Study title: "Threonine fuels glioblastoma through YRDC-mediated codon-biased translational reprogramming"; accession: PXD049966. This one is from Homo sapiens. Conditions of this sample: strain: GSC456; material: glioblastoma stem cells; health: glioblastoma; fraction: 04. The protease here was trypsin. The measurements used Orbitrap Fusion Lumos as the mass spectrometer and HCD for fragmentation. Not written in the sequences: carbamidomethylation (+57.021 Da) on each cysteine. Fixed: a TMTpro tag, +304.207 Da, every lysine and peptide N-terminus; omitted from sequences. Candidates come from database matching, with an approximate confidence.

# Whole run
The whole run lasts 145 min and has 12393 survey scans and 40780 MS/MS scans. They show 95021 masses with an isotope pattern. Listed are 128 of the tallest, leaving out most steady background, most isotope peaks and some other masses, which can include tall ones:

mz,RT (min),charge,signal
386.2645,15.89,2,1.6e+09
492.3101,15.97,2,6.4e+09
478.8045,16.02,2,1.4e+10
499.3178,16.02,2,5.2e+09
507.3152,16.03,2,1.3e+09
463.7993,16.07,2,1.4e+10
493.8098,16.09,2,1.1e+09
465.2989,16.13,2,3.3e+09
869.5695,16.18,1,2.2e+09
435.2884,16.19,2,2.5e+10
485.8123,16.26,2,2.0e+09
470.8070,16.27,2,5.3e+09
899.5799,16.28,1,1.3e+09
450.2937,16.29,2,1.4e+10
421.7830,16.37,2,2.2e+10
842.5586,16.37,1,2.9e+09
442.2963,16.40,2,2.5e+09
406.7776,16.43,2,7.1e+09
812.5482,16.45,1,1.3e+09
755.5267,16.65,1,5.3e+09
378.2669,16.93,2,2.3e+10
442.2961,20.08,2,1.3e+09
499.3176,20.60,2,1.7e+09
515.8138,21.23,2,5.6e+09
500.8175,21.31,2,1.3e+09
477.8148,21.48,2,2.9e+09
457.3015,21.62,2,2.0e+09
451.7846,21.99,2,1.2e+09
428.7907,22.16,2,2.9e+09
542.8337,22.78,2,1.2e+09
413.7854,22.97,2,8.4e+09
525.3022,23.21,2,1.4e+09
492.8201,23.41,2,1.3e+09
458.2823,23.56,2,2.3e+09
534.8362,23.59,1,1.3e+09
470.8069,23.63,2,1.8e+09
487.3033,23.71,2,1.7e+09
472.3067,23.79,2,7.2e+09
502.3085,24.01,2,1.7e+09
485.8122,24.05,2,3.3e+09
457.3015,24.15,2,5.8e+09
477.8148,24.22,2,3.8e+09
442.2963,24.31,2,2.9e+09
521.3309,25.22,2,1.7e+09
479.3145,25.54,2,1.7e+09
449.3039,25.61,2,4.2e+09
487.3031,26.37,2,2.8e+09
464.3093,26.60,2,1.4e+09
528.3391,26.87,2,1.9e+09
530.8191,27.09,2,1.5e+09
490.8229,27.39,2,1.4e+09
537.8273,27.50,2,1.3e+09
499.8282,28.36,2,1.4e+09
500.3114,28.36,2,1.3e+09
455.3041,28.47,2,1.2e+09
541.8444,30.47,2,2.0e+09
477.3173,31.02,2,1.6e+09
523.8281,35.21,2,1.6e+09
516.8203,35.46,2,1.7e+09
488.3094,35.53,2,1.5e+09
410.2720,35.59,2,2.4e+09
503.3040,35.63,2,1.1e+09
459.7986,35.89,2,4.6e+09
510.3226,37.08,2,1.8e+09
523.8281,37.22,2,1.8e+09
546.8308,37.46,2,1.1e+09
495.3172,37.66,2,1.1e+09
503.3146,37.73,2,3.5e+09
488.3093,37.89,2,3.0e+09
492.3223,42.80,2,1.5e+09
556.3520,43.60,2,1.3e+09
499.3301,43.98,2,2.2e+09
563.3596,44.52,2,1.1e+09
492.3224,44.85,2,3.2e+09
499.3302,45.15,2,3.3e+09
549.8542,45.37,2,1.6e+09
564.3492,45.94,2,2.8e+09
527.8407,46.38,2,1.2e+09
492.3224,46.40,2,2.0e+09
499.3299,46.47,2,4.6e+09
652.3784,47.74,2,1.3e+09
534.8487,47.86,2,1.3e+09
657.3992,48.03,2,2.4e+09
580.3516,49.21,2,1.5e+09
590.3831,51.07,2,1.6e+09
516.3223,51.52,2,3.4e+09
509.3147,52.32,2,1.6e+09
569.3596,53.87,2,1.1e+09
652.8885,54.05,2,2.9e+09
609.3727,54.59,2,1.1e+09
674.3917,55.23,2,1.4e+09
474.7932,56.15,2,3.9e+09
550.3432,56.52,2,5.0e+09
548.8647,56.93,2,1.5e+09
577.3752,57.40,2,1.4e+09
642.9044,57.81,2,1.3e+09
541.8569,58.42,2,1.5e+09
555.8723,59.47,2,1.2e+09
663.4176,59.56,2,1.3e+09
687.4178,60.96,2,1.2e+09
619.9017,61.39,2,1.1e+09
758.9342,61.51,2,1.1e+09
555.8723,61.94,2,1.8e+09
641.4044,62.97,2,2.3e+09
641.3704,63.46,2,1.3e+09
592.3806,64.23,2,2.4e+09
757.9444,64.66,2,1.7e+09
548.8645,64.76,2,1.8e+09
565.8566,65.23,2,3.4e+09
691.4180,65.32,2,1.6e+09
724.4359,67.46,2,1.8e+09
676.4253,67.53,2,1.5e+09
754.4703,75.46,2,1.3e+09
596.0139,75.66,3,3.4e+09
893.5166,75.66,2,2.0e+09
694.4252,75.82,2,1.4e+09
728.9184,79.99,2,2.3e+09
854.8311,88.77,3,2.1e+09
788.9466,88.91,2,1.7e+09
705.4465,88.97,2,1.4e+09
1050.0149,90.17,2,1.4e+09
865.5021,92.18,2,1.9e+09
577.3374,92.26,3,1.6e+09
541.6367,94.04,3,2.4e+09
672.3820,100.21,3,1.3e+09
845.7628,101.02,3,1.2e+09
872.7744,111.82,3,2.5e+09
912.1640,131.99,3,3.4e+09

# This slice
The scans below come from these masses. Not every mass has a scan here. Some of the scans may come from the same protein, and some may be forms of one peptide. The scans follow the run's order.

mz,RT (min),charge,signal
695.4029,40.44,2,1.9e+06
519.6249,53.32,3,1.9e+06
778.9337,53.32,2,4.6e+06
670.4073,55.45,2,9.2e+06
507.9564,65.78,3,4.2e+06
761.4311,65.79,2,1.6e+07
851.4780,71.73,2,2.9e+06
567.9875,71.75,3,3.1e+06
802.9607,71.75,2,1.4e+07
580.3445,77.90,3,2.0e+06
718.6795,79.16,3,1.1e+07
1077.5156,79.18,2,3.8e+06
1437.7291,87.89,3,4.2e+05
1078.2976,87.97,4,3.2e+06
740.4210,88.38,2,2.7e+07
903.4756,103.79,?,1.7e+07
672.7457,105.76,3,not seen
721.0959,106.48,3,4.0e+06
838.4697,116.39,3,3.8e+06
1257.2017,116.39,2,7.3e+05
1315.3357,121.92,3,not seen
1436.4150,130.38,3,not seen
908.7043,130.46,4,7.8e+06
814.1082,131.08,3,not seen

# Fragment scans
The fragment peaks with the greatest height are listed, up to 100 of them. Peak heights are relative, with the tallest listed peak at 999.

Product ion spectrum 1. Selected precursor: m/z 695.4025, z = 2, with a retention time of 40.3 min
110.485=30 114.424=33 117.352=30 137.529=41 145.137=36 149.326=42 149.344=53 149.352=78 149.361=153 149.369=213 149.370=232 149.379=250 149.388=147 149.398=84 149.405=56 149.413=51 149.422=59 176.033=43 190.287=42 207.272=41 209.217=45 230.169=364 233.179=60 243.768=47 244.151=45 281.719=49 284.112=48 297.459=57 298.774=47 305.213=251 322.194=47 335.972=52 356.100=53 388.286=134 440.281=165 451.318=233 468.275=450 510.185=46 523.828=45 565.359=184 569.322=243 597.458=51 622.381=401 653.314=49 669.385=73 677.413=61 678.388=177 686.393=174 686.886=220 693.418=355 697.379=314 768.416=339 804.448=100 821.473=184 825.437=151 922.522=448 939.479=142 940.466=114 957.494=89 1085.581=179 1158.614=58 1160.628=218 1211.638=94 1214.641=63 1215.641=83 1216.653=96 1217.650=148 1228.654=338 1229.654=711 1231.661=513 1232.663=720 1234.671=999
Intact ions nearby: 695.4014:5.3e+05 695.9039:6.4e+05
Likeliest peptide: YTQAGNK, almost certain, 99%
Source protein: Intraflagellar transport protein 140 homolog (IFT140, Q96RY7)
Labelled peaks: 305.213 (cleaved tag), 440.281 (a1), 451.318 (y1), 468.275 (b1), 565.359 (y2), 569.322 (b2), 622.381 (y3), 669.385 (a3), 686.393 (p-H2O^2+), 686.886 (p-NH3^2+), 693.418 (y4), 697.379 (b3), 768.416 (b4), 804.448 (y5-NH3), 821.473 (y5), 825.437 (b5), 922.522 (y6), 939.479 (b6)

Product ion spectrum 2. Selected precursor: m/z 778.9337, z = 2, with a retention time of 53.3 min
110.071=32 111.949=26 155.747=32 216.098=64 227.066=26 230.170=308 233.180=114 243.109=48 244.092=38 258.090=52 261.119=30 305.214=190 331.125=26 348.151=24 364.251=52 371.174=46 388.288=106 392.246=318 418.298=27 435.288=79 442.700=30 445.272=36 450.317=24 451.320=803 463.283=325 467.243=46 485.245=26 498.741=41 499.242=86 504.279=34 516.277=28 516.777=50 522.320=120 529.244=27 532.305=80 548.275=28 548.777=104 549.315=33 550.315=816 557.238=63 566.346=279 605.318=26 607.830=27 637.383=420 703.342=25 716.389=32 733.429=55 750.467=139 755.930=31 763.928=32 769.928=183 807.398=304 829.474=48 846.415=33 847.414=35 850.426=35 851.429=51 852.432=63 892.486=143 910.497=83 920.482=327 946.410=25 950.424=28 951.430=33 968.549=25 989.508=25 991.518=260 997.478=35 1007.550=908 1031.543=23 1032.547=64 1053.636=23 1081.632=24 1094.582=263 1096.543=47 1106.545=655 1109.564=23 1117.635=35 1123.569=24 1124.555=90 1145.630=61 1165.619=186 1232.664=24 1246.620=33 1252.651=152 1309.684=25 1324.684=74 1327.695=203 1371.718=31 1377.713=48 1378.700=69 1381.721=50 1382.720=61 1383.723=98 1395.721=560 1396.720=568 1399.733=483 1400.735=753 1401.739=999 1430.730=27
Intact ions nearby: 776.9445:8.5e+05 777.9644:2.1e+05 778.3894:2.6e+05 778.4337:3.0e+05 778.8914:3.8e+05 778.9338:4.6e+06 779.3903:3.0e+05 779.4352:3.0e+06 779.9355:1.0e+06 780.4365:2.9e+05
Likeliest peptide: SASPCIADK, almost certain, 99%
Source protein: Tyrosine-protein phosphatase non-receptor type 12 (PTPN12, Q05209)
Labelled peaks: 258.090 (int(PC)), 305.214 (cleaved tag), 364.251 (a1), 371.174 (int(PCI)), 392.246 (b1), 435.288 (a2), 445.272 (b2-H2O), 451.320 (y1), 463.283 (b2), 504.279 (y6^2+), 522.320 (a3), 532.305 (b3-H2O), 549.315 (y2-NH3), 550.315 (b3), 557.238 (int(PCIAD)), 566.346 (y2), 637.383 (y3), 750.467 (y4), 769.928 (p-H2O^2+), 807.398 (b5), 892.486 (y5-H2O), 910.497 (y5), 920.482 (b6), 991.518 (b7), 1007.550 (y6), 1094.582 (y7), 1106.545 (b8), 1165.619 (y8)

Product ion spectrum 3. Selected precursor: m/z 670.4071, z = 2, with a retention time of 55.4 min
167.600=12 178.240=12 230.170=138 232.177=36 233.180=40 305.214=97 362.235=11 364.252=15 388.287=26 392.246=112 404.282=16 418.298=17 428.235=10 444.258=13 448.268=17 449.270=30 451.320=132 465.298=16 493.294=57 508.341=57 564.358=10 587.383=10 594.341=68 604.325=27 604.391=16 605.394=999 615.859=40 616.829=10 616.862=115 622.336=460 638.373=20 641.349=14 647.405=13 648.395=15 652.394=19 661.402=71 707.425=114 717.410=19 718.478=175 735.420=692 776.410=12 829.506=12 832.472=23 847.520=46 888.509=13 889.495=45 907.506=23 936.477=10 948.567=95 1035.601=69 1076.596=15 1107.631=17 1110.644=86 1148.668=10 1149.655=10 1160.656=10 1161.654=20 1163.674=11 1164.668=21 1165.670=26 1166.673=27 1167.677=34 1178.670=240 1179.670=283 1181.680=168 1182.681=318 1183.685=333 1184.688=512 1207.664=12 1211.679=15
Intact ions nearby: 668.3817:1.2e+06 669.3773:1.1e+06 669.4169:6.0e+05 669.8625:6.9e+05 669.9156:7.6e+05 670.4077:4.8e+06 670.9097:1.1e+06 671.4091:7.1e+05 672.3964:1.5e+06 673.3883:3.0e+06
Likeliest peptide: STELPGK, almost certain, 99%
Source protein: Tyrosine-protein phosphatase non-receptor type 12 (PTPN12, Q05209)
Labelled peaks: 305.214 (cleaved tag), 364.252 (a1), 392.246 (b1), 451.320 (y1), 465.298 (a2), 493.294 (b2), 508.341 (y2), 587.383 (y3-H2O), 594.341 (a3), 604.325 (b3-H2O), 605.394 (y3), 622.336 (b3), 661.402 (p-H2O^2+), 707.425 (a4), 717.410 (b4-H2O), 718.478 (y4), 735.420 (b4), 829.506 (y5-H2O), 832.472 (b5), 847.520 (y5), 889.495 (b6), 948.567 (y6)

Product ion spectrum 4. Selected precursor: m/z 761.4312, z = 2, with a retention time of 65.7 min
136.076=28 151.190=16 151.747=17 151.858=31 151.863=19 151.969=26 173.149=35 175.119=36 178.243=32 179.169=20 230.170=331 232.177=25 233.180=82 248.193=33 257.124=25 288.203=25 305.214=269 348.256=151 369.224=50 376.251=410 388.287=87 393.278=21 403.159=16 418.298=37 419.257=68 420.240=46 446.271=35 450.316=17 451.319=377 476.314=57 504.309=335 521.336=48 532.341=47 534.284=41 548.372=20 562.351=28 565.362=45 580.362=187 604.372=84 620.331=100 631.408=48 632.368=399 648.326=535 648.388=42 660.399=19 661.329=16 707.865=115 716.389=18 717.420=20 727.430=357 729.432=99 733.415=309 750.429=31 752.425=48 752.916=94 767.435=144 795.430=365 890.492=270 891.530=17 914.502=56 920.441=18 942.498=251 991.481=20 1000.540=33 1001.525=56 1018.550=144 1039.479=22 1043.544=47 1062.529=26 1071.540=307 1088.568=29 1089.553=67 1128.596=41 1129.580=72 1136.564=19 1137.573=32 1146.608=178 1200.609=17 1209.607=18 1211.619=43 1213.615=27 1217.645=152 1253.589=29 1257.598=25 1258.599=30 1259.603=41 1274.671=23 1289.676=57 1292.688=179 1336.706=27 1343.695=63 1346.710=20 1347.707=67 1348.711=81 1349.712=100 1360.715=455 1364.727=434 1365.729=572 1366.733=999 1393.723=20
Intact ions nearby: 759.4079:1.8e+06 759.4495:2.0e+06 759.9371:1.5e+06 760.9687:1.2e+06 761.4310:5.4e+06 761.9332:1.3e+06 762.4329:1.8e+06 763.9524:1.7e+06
Likeliest peptide: AQQYFEK, almost certain, 99%
Source protein: Formin-binding protein 1 (FNBP1, Q96RU3)
Labelled peaks: 136.076 (Y immonium), 305.214 (cleaved tag), 348.256 (a1), 376.251 (b1), 451.319 (y1), 476.314 (a2), 504.309 (b2), 562.351 (y2-H2O), 580.362 (y2), 604.372 (a3), 632.368 (b3), 727.430 (y3), 752.425 (p-H2O^2+), 752.916 (p-NH3^2+), 767.435 (a4), 795.430 (b4), 890.492 (y4), 914.502 (a5), 942.498 (b5), 1000.540 (y5-H2O), 1001.525 (y5-NH3), 1018.550 (y5), 1043.544 (a6), 1071.540 (b6), 1128.596 (y6-H2O), 1129.580 (y6-NH3), 1146.608 (y6)

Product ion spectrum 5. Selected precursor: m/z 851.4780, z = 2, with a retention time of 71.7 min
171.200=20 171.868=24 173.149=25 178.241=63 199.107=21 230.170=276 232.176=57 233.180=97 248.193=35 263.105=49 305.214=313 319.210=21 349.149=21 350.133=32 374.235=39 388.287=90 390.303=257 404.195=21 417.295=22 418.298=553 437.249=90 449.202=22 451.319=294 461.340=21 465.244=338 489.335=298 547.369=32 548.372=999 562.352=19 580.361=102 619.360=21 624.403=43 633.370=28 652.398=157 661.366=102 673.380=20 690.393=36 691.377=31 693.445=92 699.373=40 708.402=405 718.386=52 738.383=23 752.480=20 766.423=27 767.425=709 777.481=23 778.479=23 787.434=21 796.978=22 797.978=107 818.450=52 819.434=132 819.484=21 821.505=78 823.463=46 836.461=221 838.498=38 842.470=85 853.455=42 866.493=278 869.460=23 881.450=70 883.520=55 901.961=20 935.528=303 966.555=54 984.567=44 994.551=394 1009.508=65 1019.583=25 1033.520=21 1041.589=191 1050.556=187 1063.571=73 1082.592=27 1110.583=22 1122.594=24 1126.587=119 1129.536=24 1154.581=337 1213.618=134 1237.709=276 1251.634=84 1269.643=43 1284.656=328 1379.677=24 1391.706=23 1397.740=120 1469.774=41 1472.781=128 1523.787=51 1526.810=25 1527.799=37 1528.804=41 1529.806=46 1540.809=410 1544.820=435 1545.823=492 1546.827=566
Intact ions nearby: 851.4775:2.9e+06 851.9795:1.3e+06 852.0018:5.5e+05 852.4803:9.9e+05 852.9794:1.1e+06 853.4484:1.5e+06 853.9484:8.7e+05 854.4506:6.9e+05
Likeliest peptide: IAYDVQCPK, almost certain, 99%
Source protein: Calcium uniporter regulatory subunit MCUb, mitochondrial (MCUB, Q9NWR8)
Labelled peaks: 305.214 (cleaved tag), 350.133 (int(AYD)), 390.303 (a1), 418.298 (b1), 449.202 (int(AYDV)), 451.319 (y1), 461.340 (a2), 489.335 (b2), 548.372 (y2), 624.403 (a3), 652.398 (b3), 690.393 (y3-H2O), 691.377 (y3-NH3), 708.402 (y3), 767.425 (b4), 818.450 (y4-H2O), 819.434 (y4-NH3), 836.461 (y4), 838.498 (a5), 842.470 (p-H2O^2+), 866.493 (b5), 935.528 (y5), 966.555 (a6), 994.551 (b6), 1033.520 (y6-NH3), 1050.556 (y6), 1126.587 (a7), 1154.581 (b7), 1213.618 (y7), 1251.634 (b8), 1284.656 (y8)

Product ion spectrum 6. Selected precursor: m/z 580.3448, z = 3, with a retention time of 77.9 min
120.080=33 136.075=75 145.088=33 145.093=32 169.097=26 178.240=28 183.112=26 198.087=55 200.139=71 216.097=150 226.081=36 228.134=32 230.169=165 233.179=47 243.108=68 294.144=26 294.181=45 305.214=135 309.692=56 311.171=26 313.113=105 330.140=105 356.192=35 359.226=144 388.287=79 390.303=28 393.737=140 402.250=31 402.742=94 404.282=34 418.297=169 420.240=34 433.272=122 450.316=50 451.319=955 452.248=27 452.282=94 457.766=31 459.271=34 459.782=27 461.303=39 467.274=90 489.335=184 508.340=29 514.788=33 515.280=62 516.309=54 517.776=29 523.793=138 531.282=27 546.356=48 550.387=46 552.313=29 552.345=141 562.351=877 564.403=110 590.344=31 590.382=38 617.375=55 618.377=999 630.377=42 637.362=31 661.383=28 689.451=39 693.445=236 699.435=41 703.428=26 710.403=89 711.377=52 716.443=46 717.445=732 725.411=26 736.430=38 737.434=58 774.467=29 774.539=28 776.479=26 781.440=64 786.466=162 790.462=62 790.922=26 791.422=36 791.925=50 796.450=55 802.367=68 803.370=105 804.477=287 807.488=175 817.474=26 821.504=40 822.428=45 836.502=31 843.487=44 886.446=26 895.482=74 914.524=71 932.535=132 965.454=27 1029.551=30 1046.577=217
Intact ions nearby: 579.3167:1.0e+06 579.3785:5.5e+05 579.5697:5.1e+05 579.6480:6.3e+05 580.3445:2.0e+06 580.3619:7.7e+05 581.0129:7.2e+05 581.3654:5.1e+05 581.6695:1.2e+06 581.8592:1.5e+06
Likeliest peptide: LAEVSQNIEK, almost certain, 99%
Source protein: Formin-binding protein 1 (FNBP1, Q96RU3)
Labelled peaks: 198.087 (int(SQ-H2O)), 200.139 (int(NI-CO)), 216.097 (int(SQ)), 228.134 (int(NI)), 243.108 (int(QN)), 305.214 (cleaved tag), 330.140 (int(SQN)), 356.192 (int(QNI)), 390.303 (a1), 418.297 (b1), 451.319 (y1), 459.271 (y5-H2O^2+), 489.335 (b2), 562.351 (y2-H2O), 590.382 (a3), 618.377 (b3), 689.451 (a4), 693.445 (y3), 699.435 (b4-H2O), 717.445 (b4), 776.479 (a5), 786.466 (b5-H2O), 790.462 (y4-NH3), 804.477 (b5), 807.488 (y4), 914.524 (b6-H2O), 932.535 (b6), 1029.551 (b7-NH3), 1046.577 (b7)

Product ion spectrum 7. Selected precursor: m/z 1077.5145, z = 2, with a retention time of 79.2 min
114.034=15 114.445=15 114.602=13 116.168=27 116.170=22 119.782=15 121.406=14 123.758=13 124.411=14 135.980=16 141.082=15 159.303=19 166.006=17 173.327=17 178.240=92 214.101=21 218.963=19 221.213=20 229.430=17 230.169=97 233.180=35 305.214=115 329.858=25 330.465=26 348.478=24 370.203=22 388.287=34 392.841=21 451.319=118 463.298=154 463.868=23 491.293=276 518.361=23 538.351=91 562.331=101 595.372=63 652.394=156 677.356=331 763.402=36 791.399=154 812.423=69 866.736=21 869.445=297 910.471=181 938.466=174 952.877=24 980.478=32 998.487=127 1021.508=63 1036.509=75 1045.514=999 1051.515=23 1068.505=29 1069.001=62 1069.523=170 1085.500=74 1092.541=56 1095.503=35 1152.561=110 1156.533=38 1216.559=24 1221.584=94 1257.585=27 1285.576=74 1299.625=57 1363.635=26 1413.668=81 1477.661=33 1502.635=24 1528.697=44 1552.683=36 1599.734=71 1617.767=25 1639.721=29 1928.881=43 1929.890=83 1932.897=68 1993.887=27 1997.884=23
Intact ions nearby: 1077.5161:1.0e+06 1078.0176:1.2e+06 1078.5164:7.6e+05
Likeliest peptide: WADNFM[+15.9949]AEGCGGSK, almost certain, 99%
Source protein: Solute carrier family 35 member F6 (SLC35F6, Q8N357)
Labelled peaks: 305.214 (cleaved tag), 451.319 (y1), 463.298 (a1), 491.293 (b1), 538.351 (y2), 562.331 (b2), 595.372 (y3), 652.394 (y4), 677.356 (b3), 763.402 (a4), 791.399 (b4), 812.423 (y5), 869.445 (y6), 910.471 (a5), 938.466 (b5), 980.478 (y7-H2O), 998.487 (y7), 1021.508 (b6-CH4SO), 1045.514 (p-CH4SO^2+), 1051.515 (y8-H2O), 1068.505 (p-H2O^2+), 1069.001 (p-NH3^2+), 1069.523 (y8), 1085.500 (b6), 1092.541 (b7-CH4SO), 1152.561 (y9-CH4SO), 1156.533 (b7), 1216.559 (y9), 1221.584 (b8-CH4SO), 1257.585 (a8), 1285.576 (b8), 1299.625 (y10-CH4SO), 1363.635 (y10), 1413.668 (y11-CH4SO), 1477.661 (y11), 1502.635 (b10), 1528.697 (y12-CH4SO), 1552.683 (b12-CH4SO), 1599.734 (y13-CH4SO)

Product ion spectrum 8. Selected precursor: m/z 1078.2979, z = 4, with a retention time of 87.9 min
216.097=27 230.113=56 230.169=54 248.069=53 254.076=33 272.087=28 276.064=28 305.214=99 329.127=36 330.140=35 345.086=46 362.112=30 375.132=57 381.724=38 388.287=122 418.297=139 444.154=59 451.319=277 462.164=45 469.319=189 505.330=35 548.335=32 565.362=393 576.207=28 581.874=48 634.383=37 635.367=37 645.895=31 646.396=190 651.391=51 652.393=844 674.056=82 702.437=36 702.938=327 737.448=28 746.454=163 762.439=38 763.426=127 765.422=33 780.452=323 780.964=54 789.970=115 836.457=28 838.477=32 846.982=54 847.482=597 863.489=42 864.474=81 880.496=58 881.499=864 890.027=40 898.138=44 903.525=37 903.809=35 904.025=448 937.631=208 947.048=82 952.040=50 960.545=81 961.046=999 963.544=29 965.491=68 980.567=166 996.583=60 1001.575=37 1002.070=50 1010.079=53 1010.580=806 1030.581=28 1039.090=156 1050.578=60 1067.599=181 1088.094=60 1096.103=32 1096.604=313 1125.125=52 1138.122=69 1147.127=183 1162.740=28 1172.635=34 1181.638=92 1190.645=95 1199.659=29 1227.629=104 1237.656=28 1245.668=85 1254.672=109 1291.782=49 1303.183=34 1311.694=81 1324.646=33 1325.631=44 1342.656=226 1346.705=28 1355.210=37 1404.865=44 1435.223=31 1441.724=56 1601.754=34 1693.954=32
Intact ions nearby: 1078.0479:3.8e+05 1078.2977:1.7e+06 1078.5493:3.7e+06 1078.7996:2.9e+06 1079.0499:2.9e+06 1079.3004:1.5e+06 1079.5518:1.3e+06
Likeliest peptide: ISKPQELSSDLNVGDTSQNSCVDCSVTQSNK, almost certain, 99%
Source protein: Tyrosine-protein phosphatase non-receptor type 12 (PTPN12, Q05209)
Labelled peaks: 216.097 (int(SQ)), 230.113 (int(TQ)), 248.069 (int(SC)), 276.064 (int(DC)), 305.214 (cleaved tag), 330.140 (int(SQN)), 362.112 (int(NSC)), 375.132 (int(CVD)), 381.724 (y4-H2O^2+), 418.297 (b1), 451.319 (y1), 462.164 (int(SCVD)), 469.319 (b3^2+), 505.330 (b2), 548.335 (y2-NH3), 565.362 (y2), 581.874 (b5^2+), 634.383 (y3-H2O), 635.367 (y3-NH3), 646.396 (b6^2+), 652.393 (y3), 702.938 (b7^2+), 737.448 (b8-H2O^2+), 746.454 (b8^2+), 762.439 (y4-H2O), 763.426 (y4-NH3), 780.452 (y4), 780.964 (b9-H2O^2+), 789.970 (b9^2+), 838.477 (b10-H2O^2+), 847.482 (b10^2+), 863.489 (y5-H2O), 864.474 (y5-NH3), 881.499 (y5), 904.025 (b11^2+), 937.631 (b3), 952.040 (b12-H2O^2+), 961.046 (b12^2+), 963.544 (y6-NH3), 980.567 (y6), 1001.575 (b13-H2O^2+), 1002.070 (b13-NH3^2+), 1010.580 (b13^2+), 1030.581 (b14-NH3^2+), 1039.090 (b14^2+), 1050.578 (y7-NH3), 1067.599 (y7), 1088.094 (b15-NH3^2+), 1096.604 (b15^2+), 1138.122 (b16-H2O^2+), 1147.127 (b16^2+), 1162.740 (b5), 1181.638 (b17-H2O^2+), 1190.645 (b17^2+), 1227.629 (y8), 1245.668 (b18-H2O^2+), 1254.672 (b18^2+), 1291.782 (b6), 1303.183 (b19-NH3^2+), 1311.694 (b19^2+), 1324.646 (y9-H2O), 1325.631 (y9-NH3), 1342.656 (y9), 1346.705 (b20-NH3^2+), 1355.210 (b20^2+), 1404.865 (b7), 1435.223 (b21^2+), 1441.724 (y10), 1601.754 (y11), 1693.954 (b10)

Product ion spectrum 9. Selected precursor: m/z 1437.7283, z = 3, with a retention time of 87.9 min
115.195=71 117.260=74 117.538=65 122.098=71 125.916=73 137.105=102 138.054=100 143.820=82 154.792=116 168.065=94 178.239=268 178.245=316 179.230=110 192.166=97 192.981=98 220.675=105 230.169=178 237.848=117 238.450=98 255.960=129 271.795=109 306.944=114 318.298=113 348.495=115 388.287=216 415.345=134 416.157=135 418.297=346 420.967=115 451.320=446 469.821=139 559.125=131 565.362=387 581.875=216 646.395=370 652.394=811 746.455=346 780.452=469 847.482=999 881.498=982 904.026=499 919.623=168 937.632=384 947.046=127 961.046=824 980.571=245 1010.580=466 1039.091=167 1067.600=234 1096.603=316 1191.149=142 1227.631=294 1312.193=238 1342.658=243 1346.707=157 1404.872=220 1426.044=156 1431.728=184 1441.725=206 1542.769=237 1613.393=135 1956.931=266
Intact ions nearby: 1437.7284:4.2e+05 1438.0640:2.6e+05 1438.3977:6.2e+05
Likeliest peptide: ISKPQELSSDLNVGDTSQNSCVDCSVTQSNK via the M+1 peak, about even, 60% or ISKPQELSSDLNVGDTSQN[+0.9840]SCVDCSVTQSNK, less likely, 30% or ISKPQELSSDLNVGDTSQ[+0.9840]NSCVDCSVTQSNK, less likely, 5%
Source protein: Tyrosine-protein phosphatase non-receptor type 12 (PTPN12, Q05209)
Labelled peaks for the leading candidate: 418.297 (b1), 451.320 (y1), 565.362 (y2), 581.875 (b5^2+), 646.395 (b6^2+), 652.394 (y3), 746.455 (b8^2+), 780.452 (y4), 847.482 (b10^2+), 881.498 (y5), 904.026 (b11^2+), 919.623 (b3-H2O), 937.632 (b3), 961.046 (b12^2+), 980.571 (y6), 1010.580 (b13^2+), 1039.091 (b14^2+), 1067.600 (y7), 1096.603 (b15^2+), 1227.631 (y8), 1342.658 (y9), 1346.707 (b20-NH3^2+), 1404.872 (b7), 1431.728 (p-NH3^3+), 1441.725 (y10)

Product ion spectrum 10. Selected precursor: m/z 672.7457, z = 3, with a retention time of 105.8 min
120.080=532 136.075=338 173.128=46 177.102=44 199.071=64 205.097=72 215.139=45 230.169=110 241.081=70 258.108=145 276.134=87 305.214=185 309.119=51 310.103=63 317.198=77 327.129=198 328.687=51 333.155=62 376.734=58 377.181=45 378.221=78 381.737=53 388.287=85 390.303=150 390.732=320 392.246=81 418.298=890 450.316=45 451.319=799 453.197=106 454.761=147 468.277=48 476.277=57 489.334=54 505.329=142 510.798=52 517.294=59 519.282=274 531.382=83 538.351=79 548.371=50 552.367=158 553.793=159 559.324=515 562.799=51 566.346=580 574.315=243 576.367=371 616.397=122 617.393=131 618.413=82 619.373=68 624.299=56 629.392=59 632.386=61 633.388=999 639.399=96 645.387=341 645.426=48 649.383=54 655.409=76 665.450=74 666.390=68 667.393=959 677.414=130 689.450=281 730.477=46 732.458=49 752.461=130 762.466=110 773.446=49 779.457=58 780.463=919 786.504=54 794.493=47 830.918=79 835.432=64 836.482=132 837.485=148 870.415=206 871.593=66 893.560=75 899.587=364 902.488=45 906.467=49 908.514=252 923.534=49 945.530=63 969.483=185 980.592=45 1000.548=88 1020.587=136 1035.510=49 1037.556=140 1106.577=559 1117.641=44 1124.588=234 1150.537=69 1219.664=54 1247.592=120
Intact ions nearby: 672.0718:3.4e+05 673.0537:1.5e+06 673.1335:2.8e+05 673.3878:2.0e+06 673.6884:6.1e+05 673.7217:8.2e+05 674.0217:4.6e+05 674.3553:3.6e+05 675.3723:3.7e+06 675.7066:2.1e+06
Likeliest peptide: IISAPLPPEELTK, almost certain, 99%
Source protein: Phosphorylase b kinase regulatory subunit alpha, liver isoform (PHKA2, P46019)
Labelled peaks: 305.214 (cleaved tag), 390.303 (a1), 418.298 (b1), 451.319 (y1), 453.197 (int(PPEE)), 510.798 (y6^2+), 531.382 (b2), 552.367 (y2), 559.324 (y7^2+), 618.413 (b3), 665.450 (y3), 689.450 (b4), 786.504 (b5), 794.493 (y4), 871.593 (a6), 899.587 (b6), 923.534 (y5), 1020.587 (y6), 1117.641 (y7)

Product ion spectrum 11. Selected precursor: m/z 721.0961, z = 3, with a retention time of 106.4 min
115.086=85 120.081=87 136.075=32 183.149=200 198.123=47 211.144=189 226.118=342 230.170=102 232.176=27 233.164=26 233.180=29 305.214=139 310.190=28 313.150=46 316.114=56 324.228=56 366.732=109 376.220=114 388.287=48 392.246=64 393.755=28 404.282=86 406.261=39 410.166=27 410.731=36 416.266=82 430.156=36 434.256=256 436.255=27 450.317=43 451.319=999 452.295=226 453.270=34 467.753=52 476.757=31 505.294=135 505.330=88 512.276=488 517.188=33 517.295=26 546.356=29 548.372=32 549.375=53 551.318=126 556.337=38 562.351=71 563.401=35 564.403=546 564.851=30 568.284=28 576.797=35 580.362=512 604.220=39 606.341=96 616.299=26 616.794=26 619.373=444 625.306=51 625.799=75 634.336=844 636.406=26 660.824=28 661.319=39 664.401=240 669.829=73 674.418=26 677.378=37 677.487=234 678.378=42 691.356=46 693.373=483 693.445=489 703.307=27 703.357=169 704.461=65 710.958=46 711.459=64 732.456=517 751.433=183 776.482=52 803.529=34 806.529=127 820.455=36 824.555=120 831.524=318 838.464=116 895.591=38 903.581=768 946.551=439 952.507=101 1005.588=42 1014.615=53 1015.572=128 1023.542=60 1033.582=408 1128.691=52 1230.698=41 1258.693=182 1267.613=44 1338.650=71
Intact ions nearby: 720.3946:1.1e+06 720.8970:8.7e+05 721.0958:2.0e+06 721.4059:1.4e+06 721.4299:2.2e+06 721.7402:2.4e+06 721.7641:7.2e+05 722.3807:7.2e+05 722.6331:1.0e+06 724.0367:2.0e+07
Likeliest peptide: SLNLVDSPQPLLEK, almost certain, 99%
Source protein: Phosphorylase b kinase regulatory subunit alpha, liver isoform (PHKA2, P46019)
Labelled peaks: 183.149 (int(PL-CO)), 198.123 (int(PQ-CO)), 211.144 (int(PL)), 226.118 (int(PQ)), 305.214 (cleaved tag), 313.150 (int(SPQ)), 324.228 (int(PLL)), 392.246 (b1), 436.255 (int(PQPL)), 451.319 (y1), 452.295 (y5^2+), 453.270 (int(PLLE)), 505.330 (b2), 556.337 (y7-NH3^2+), 562.351 (y2-H2O), 564.851 (y7^2+), 580.362 (y2), 619.373 (b3), 678.378 (int(PQPLLE)), 693.445 (y3), 704.461 (a4), 732.456 (b4), 803.529 (a5), 806.529 (y4), 831.524 (b5), 903.581 (y5), 946.551 (b6), 1005.588 (a7), 1014.615 (y6-NH3), 1015.572 (b7-H2O), 1033.582 (b7), 1128.691 (y7), 1230.698 (a9), 1258.693 (b9)

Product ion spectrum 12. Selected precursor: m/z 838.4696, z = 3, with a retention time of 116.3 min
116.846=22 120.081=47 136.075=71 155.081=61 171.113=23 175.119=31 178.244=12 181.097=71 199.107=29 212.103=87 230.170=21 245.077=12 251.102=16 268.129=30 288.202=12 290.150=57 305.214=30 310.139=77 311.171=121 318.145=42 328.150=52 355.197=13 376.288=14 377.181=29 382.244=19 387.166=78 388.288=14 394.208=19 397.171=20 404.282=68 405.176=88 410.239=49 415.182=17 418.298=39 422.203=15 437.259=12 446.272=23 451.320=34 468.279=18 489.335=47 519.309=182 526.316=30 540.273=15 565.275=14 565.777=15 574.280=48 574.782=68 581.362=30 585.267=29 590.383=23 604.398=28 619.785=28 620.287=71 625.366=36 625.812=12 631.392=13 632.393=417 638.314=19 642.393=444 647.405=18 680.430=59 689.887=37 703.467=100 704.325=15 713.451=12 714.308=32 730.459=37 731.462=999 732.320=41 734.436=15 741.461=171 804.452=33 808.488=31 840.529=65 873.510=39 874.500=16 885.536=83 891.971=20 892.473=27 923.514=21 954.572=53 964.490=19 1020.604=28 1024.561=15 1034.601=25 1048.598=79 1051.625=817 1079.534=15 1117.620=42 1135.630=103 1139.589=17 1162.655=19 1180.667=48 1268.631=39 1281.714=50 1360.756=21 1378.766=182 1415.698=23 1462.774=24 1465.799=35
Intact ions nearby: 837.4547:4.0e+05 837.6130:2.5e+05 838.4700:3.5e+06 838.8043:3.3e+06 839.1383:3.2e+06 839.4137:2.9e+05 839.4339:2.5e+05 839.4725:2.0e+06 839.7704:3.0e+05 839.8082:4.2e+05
Likeliest peptide: VDLVPGYSPTEPNVVPVSALR, almost certain, 99%
Source protein: Putative GTP-binding protein 6 (GTPBP6, O43824)
Labelled peaks: 136.075 (Y immonium), 155.081 (int(PG)), 171.113 (int(PT-CO)), 175.119 (y1), 181.097 (int(PT-H2O)), 199.107 (int(PT)), 212.103 (int(PN)), 251.102 (int(YS)), 288.202 (y2), 305.214 (cleaved tag), 310.139 (int(PTE-H2O)), 311.171 (int(PNV)), 318.145 (int(PGY)), 328.150 (int(PTE)), 355.197 (int(PVSA)), 376.288 (a1), 404.282 (b1), 405.176 (int(PGYS)), 410.239 (int(PNVV)), 415.182 (int(SPTE)), 446.272 (y4), 468.279 (int(PVSAL)), 519.309 (b2), 526.316 (y10^2+), 604.398 (a3), 625.366 (y6-NH3), 632.393 (b3), 638.314 (int(PTEPNV)), 642.393 (y6), 689.887 (y13^2+), 703.467 (a4), 713.451 (b4-H2O), 731.462 (b4), 741.461 (y7), 840.529 (y8), 885.536 (b6), 891.971 (y17^2+), 892.473 (y17^2+ M+1), 954.572 (y9), 1020.604 (a7), 1034.601 (y10-NH3), 1048.598 (b7), 1051.625 (y10), 1117.620 (b8-H2O), 1135.630 (b8), 1162.655 (y11-H2O), 1180.667 (y11), 1281.714 (y12), 1360.756 (y13-H2O), 1378.766 (y13), 1462.774 (b11), 1465.799 (y14)

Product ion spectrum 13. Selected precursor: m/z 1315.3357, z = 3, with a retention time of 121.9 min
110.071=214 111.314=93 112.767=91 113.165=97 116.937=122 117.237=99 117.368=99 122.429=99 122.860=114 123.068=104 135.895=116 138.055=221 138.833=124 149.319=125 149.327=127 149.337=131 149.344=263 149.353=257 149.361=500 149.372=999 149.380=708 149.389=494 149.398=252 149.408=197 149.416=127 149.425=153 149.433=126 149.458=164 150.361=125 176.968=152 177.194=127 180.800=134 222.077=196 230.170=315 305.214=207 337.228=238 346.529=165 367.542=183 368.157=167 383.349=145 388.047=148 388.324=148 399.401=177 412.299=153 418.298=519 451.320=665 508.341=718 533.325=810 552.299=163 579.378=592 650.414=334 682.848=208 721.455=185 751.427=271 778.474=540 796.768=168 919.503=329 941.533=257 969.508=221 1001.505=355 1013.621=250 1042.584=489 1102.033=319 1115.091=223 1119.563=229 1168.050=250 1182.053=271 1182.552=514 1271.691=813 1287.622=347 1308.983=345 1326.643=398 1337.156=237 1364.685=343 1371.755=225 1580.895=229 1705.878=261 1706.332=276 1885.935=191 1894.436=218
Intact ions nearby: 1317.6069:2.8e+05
Likeliest peptide: LDGSLETTNEILDSASHDCPLVTQTYGAAAGK via the M+1 peak, almost certain, 99%
Source protein: WD repeat domain phosphoinositide-interacting protein 2 (WIPI2, Q9Y4P8)
Labelled peaks: 110.071 (H immonium), 305.214 (cleaved tag), 418.298 (b1), 451.320 (y1), 508.341 (y2), 533.325 (b2), 579.378 (y3), 650.414 (y4), 721.455 (y5), 778.474 (y6), 919.503 (b6), 941.533 (y7), 1042.584 (y8), 1102.033 (b18^2+), 1119.563 (y19^2+), 1182.053 (b19^2+), 1182.552 (b19^2+ M+1), 1271.691 (y10), 1364.685 (b10), 1580.895 (y13), 1705.878 (b13)

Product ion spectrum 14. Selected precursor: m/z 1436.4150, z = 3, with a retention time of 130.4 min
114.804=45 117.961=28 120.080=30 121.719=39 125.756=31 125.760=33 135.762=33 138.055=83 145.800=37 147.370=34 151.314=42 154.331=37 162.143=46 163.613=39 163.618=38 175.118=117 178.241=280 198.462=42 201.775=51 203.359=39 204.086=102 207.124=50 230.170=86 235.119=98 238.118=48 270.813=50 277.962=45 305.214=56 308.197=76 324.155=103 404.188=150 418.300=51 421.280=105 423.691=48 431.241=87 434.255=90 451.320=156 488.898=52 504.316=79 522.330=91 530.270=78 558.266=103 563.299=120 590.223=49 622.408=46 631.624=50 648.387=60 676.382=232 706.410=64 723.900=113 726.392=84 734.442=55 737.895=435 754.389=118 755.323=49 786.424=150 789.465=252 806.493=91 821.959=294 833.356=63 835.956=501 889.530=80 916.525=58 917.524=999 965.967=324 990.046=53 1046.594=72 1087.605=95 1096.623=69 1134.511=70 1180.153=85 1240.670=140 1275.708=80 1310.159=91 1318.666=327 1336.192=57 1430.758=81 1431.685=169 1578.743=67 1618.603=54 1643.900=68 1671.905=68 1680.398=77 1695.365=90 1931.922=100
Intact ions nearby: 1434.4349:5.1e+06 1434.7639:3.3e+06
Likeliest peptide: EEILQPPEPHPVPPILTPSPPSAFPTVTTVWQDNDR via the M+1 peak, highly likely, 90%
Source protein: Tyrosine-protein phosphatase non-receptor type 12 (PTPN12, Q05209)
Labelled peaks: 120.080 (F immonium), 175.118 (y1), 207.124 (int(PH-CO)), 235.119 (int(PH)), 305.214 (cleaved tag), 308.197 (int(PPI)), 324.155 (int(PPE)), 404.188 (y3), 421.280 (int(PPIL)), 431.241 (int(PHPV)), 434.255 (b1), 504.316 (int(PVPPI)), 522.330 (int(PPILT)), 558.266 (int(PPEPH)), 563.299 (b2), 648.387 (a3), 676.382 (b3), 737.895 (b10^2+), 786.424 (b11^2+), 789.465 (b4), 833.356 (y6), 835.956 (b12^2+), 889.530 (a5), 917.524 (b5), 965.967 (y17^2+), 1087.605 (b17-H2O^2+), 1096.623 (b17^2+), 1134.511 (y9), 1180.153 (b19-NH3^2+), 1240.670 (b8), 1310.159 (y24-NH3^2+), 1318.666 (y24^2+), 1431.685 (y12), 1578.743 (y13), 1695.365 (y31^2+)

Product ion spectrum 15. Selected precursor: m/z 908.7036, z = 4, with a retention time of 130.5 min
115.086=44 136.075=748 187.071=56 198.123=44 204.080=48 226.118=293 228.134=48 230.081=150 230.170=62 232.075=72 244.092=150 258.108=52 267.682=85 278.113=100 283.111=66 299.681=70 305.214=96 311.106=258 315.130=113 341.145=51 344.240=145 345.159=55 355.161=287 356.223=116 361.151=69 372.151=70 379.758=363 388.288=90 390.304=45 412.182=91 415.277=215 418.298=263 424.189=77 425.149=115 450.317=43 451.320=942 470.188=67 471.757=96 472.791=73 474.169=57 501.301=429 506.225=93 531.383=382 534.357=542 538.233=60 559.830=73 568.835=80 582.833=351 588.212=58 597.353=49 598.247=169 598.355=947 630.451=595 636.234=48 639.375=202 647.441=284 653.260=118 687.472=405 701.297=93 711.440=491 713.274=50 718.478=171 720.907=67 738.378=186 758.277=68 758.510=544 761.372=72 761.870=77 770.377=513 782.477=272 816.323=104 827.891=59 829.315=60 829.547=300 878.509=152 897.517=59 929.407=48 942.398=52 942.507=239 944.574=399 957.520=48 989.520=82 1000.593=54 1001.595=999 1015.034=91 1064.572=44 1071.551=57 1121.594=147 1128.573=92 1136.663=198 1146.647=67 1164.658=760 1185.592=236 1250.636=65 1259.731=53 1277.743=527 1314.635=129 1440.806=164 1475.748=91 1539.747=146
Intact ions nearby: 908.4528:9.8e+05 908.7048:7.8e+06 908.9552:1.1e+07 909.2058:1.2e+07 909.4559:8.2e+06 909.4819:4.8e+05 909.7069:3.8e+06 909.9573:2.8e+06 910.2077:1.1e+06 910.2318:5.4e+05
Likeliest peptide: LLVGAADGYLYM[+15.9949]YNLDPQEGGECALM[+15.9949]K, almost certain, 99%
Source protein: WD repeat domain phosphoinositide-interacting protein 2 (WIPI2, Q9Y4P8)
Labelled peaks: 136.075 (Y immonium), 187.071 (int(AD)), 198.123 (int(PQ-CO)), 204.080 (int(CA-CO)), 226.118 (int(PQ)), 228.134 (int(NL)), 232.075 (int(CA)), 244.092 (int(ADG)), 258.108 (int(QE)), 267.682 (y2-CH4SO^2+), 278.113 (int(YN)), 283.111 (int(YM[+15.9949]-CO)), 299.681 (y2^2+), 305.214 (cleaved tag), 311.106 (int(YM[+15.9949])), 315.130 (int(QEG)), 341.145 (int(DPQ)), 345.159 (int(CAL)), 355.161 (int(PQE)), 356.223 (y3^2+), 372.151 (int(QEGG)), 390.304 (a1), 412.182 (int(PQEG)), 418.298 (b1), 424.189 (int(LYM[+15.9949])), 425.149 (int(M[+15.9949]YN)), 451.320 (y1), 470.188 (int(DPQE)), 471.757 (y5^2+), 474.169 (int(YM[+15.9949]Y)), 506.225 (int(YNLD)), 531.383 (b2), 534.357 (y2-CH4SO), 538.233 (int(M[+15.9949]YNL)), 588.212 (int(YM[+15.9949]YN)), 598.247 (int(PQEGGE)), 598.355 (y2), 630.451 (b3), 647.441 (y3-CH4SO), 687.472 (b4), 711.440 (y3), 718.478 (y4-CH4SO), 738.378 (y11-CH4SO^2+), 758.510 (b5), 761.372 (y11-H2O^2+), 761.870 (y11-NH3^2+), 770.377 (y11^2+), 782.477 (y4), 827.891 (y12^2+), 829.547 (b6), 878.509 (y5-CH4SO), 942.507 (y5), 944.574 (b7), 1001.595 (b8), 1064.572 (y7-CH4SO), 1071.551 (y6), 1121.594 (y8-CH4SO), 1128.573 (y7), 1136.663 (a9), 1146.647 (b9-H2O), 1164.658 (b9), 1185.592 (y8), 1250.636 (y9-CH4SO), 1259.731 (b10-H2O), 1277.743 (b10), 1314.635 (y9), 1440.806 (b11), 1475.748 (y11-CH4SO), 1539.747 (y11)

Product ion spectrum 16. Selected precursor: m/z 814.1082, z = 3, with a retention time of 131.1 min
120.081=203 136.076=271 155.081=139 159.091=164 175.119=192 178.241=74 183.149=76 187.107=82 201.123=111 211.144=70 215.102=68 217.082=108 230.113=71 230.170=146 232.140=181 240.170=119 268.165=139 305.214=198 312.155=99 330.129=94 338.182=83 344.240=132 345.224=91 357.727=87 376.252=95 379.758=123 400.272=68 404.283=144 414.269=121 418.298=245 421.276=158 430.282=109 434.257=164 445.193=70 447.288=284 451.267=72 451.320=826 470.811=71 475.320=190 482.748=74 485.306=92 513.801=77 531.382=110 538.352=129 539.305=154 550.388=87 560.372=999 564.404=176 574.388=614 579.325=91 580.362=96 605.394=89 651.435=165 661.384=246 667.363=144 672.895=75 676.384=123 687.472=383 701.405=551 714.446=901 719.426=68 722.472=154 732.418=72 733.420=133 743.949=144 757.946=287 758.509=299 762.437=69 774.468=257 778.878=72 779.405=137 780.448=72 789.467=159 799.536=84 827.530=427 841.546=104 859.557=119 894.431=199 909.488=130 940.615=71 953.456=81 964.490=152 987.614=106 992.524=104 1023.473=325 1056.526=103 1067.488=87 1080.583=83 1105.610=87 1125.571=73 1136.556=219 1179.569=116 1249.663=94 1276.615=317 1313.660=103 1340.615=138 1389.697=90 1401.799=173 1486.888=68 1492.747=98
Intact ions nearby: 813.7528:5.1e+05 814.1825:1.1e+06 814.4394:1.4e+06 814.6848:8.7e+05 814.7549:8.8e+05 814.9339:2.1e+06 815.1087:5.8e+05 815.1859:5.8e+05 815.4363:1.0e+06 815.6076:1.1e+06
Likeliest peptide: VAVLATQLGM[+15.9949]LEDAEQLYR, almost certain, 99%
Source protein: Intraflagellar transport protein 140 homolog (IFT140, Q96RY7)
Labelled peaks: 136.076 (Y immonium), 175.119 (y1), 305.214 (cleaved tag), 338.182 (y2), 404.283 (b1), 451.267 (y3), 475.320 (b2), 574.388 (b3), 579.325 (y4), 687.472 (b4), 758.509 (b5), 779.405 (y6), 841.546 (b6-H2O), 859.557 (b6), 894.431 (y7), 987.614 (b7), 1023.473 (y8), 1136.556 (y9), 1276.615 (y11-CH4SO), 1340.615 (y11), 1389.697 (y12-CH4SO)

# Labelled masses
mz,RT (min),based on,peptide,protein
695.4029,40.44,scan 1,YTQAGNK,IFT140
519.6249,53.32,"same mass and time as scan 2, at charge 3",SASPCIADK,PTPN12
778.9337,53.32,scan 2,SASPCIADK,PTPN12
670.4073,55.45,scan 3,STELPGK,PTPN12
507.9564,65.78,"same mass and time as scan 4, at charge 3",AQQYFEK,FNBP1
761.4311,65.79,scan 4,AQQYFEK,FNBP1
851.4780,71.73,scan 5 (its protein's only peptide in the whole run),IAYDVQCPK,MCUB (rests on one peptide)
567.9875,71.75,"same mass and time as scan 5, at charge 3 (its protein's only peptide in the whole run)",IAYDVQCPK,MCUB (rests on one peptide)
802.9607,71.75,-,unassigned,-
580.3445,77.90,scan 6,LAEVSQNIEK,FNBP1
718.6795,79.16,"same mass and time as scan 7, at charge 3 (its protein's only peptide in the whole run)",WADNFM[+15.9949]AEGCGGSK,SLC35F6 (rests on one peptide)
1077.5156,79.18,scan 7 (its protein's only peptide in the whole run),WADNFM[+15.9949]AEGCGGSK,SLC35F6 (rests on one peptide)
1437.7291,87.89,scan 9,ISKPQELSSDLNVGDTSQNSCVDCSVTQSNK via the M+1 peak (uncertain),PTPN12
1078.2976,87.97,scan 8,ISKPQELSSDLNVGDTSQNSCVDCSVTQSNK,PTPN12
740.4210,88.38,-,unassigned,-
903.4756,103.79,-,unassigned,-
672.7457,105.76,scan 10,IISAPLPPEELTK,PHKA2
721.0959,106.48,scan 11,SLNLVDSPQPLLEK,PHKA2
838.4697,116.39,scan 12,VDLVPGYSPTEPNVVPVSALR,GTPBP6
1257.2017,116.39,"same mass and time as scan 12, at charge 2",VDLVPGYSPTEPNVVPVSALR,GTPBP6
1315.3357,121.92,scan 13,LDGSLETTNEILDSASHDCPLVTQTYGAAAGK via the M+1 peak,WIPI2
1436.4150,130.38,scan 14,EEILQPPEPHPVPPILTPSPPSAFPTVTTVWQDNDR via the M+1 peak,PTPN12
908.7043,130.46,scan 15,LLVGAADGYLYM[+15.9949]YNLDPQEGGECALM[+15.9949]K,WIPI2
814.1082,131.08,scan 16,VAVLATQLGM[+15.9949]LEDAEQLYR,IFT140

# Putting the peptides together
- Scans 1 and 16: 2 peptides of Intraflagellar transport protein 140 homolog (IFT140, Q96RY7). These scans cover residues 849-867 and 1212-1218 of its 1462 residues.
- Scans 2, 3, 8, 9 and 14: 4 peptides of Tyrosine-protein phosphatase non-receptor type 12 (PTPN12, Q05209). These scans cover residues 351-386, 412-418 and 466-505 of its 780 residues.
- Scans 4 and 6: 2 peptides of Formin-binding protein 1 (FNBP1, Q96RU3). These scans cover residues 151-157 and 458-467 of its 617 residues.
- Scans 10 and 11: 2 peptides of Phosphorylase b kinase regulatory subunit alpha, liver isoform (PHKA2, P46019). These scans cover residues 729-742 and 863-875 of its 1235 residues.
- Scans 13 and 15: 2 peptides of WD repeat domain phosphoinositide-interacting protein 2 (WIPI2, Q9Y4P8). These scans cover residues 345-371 and 375-406 of its 454 residues.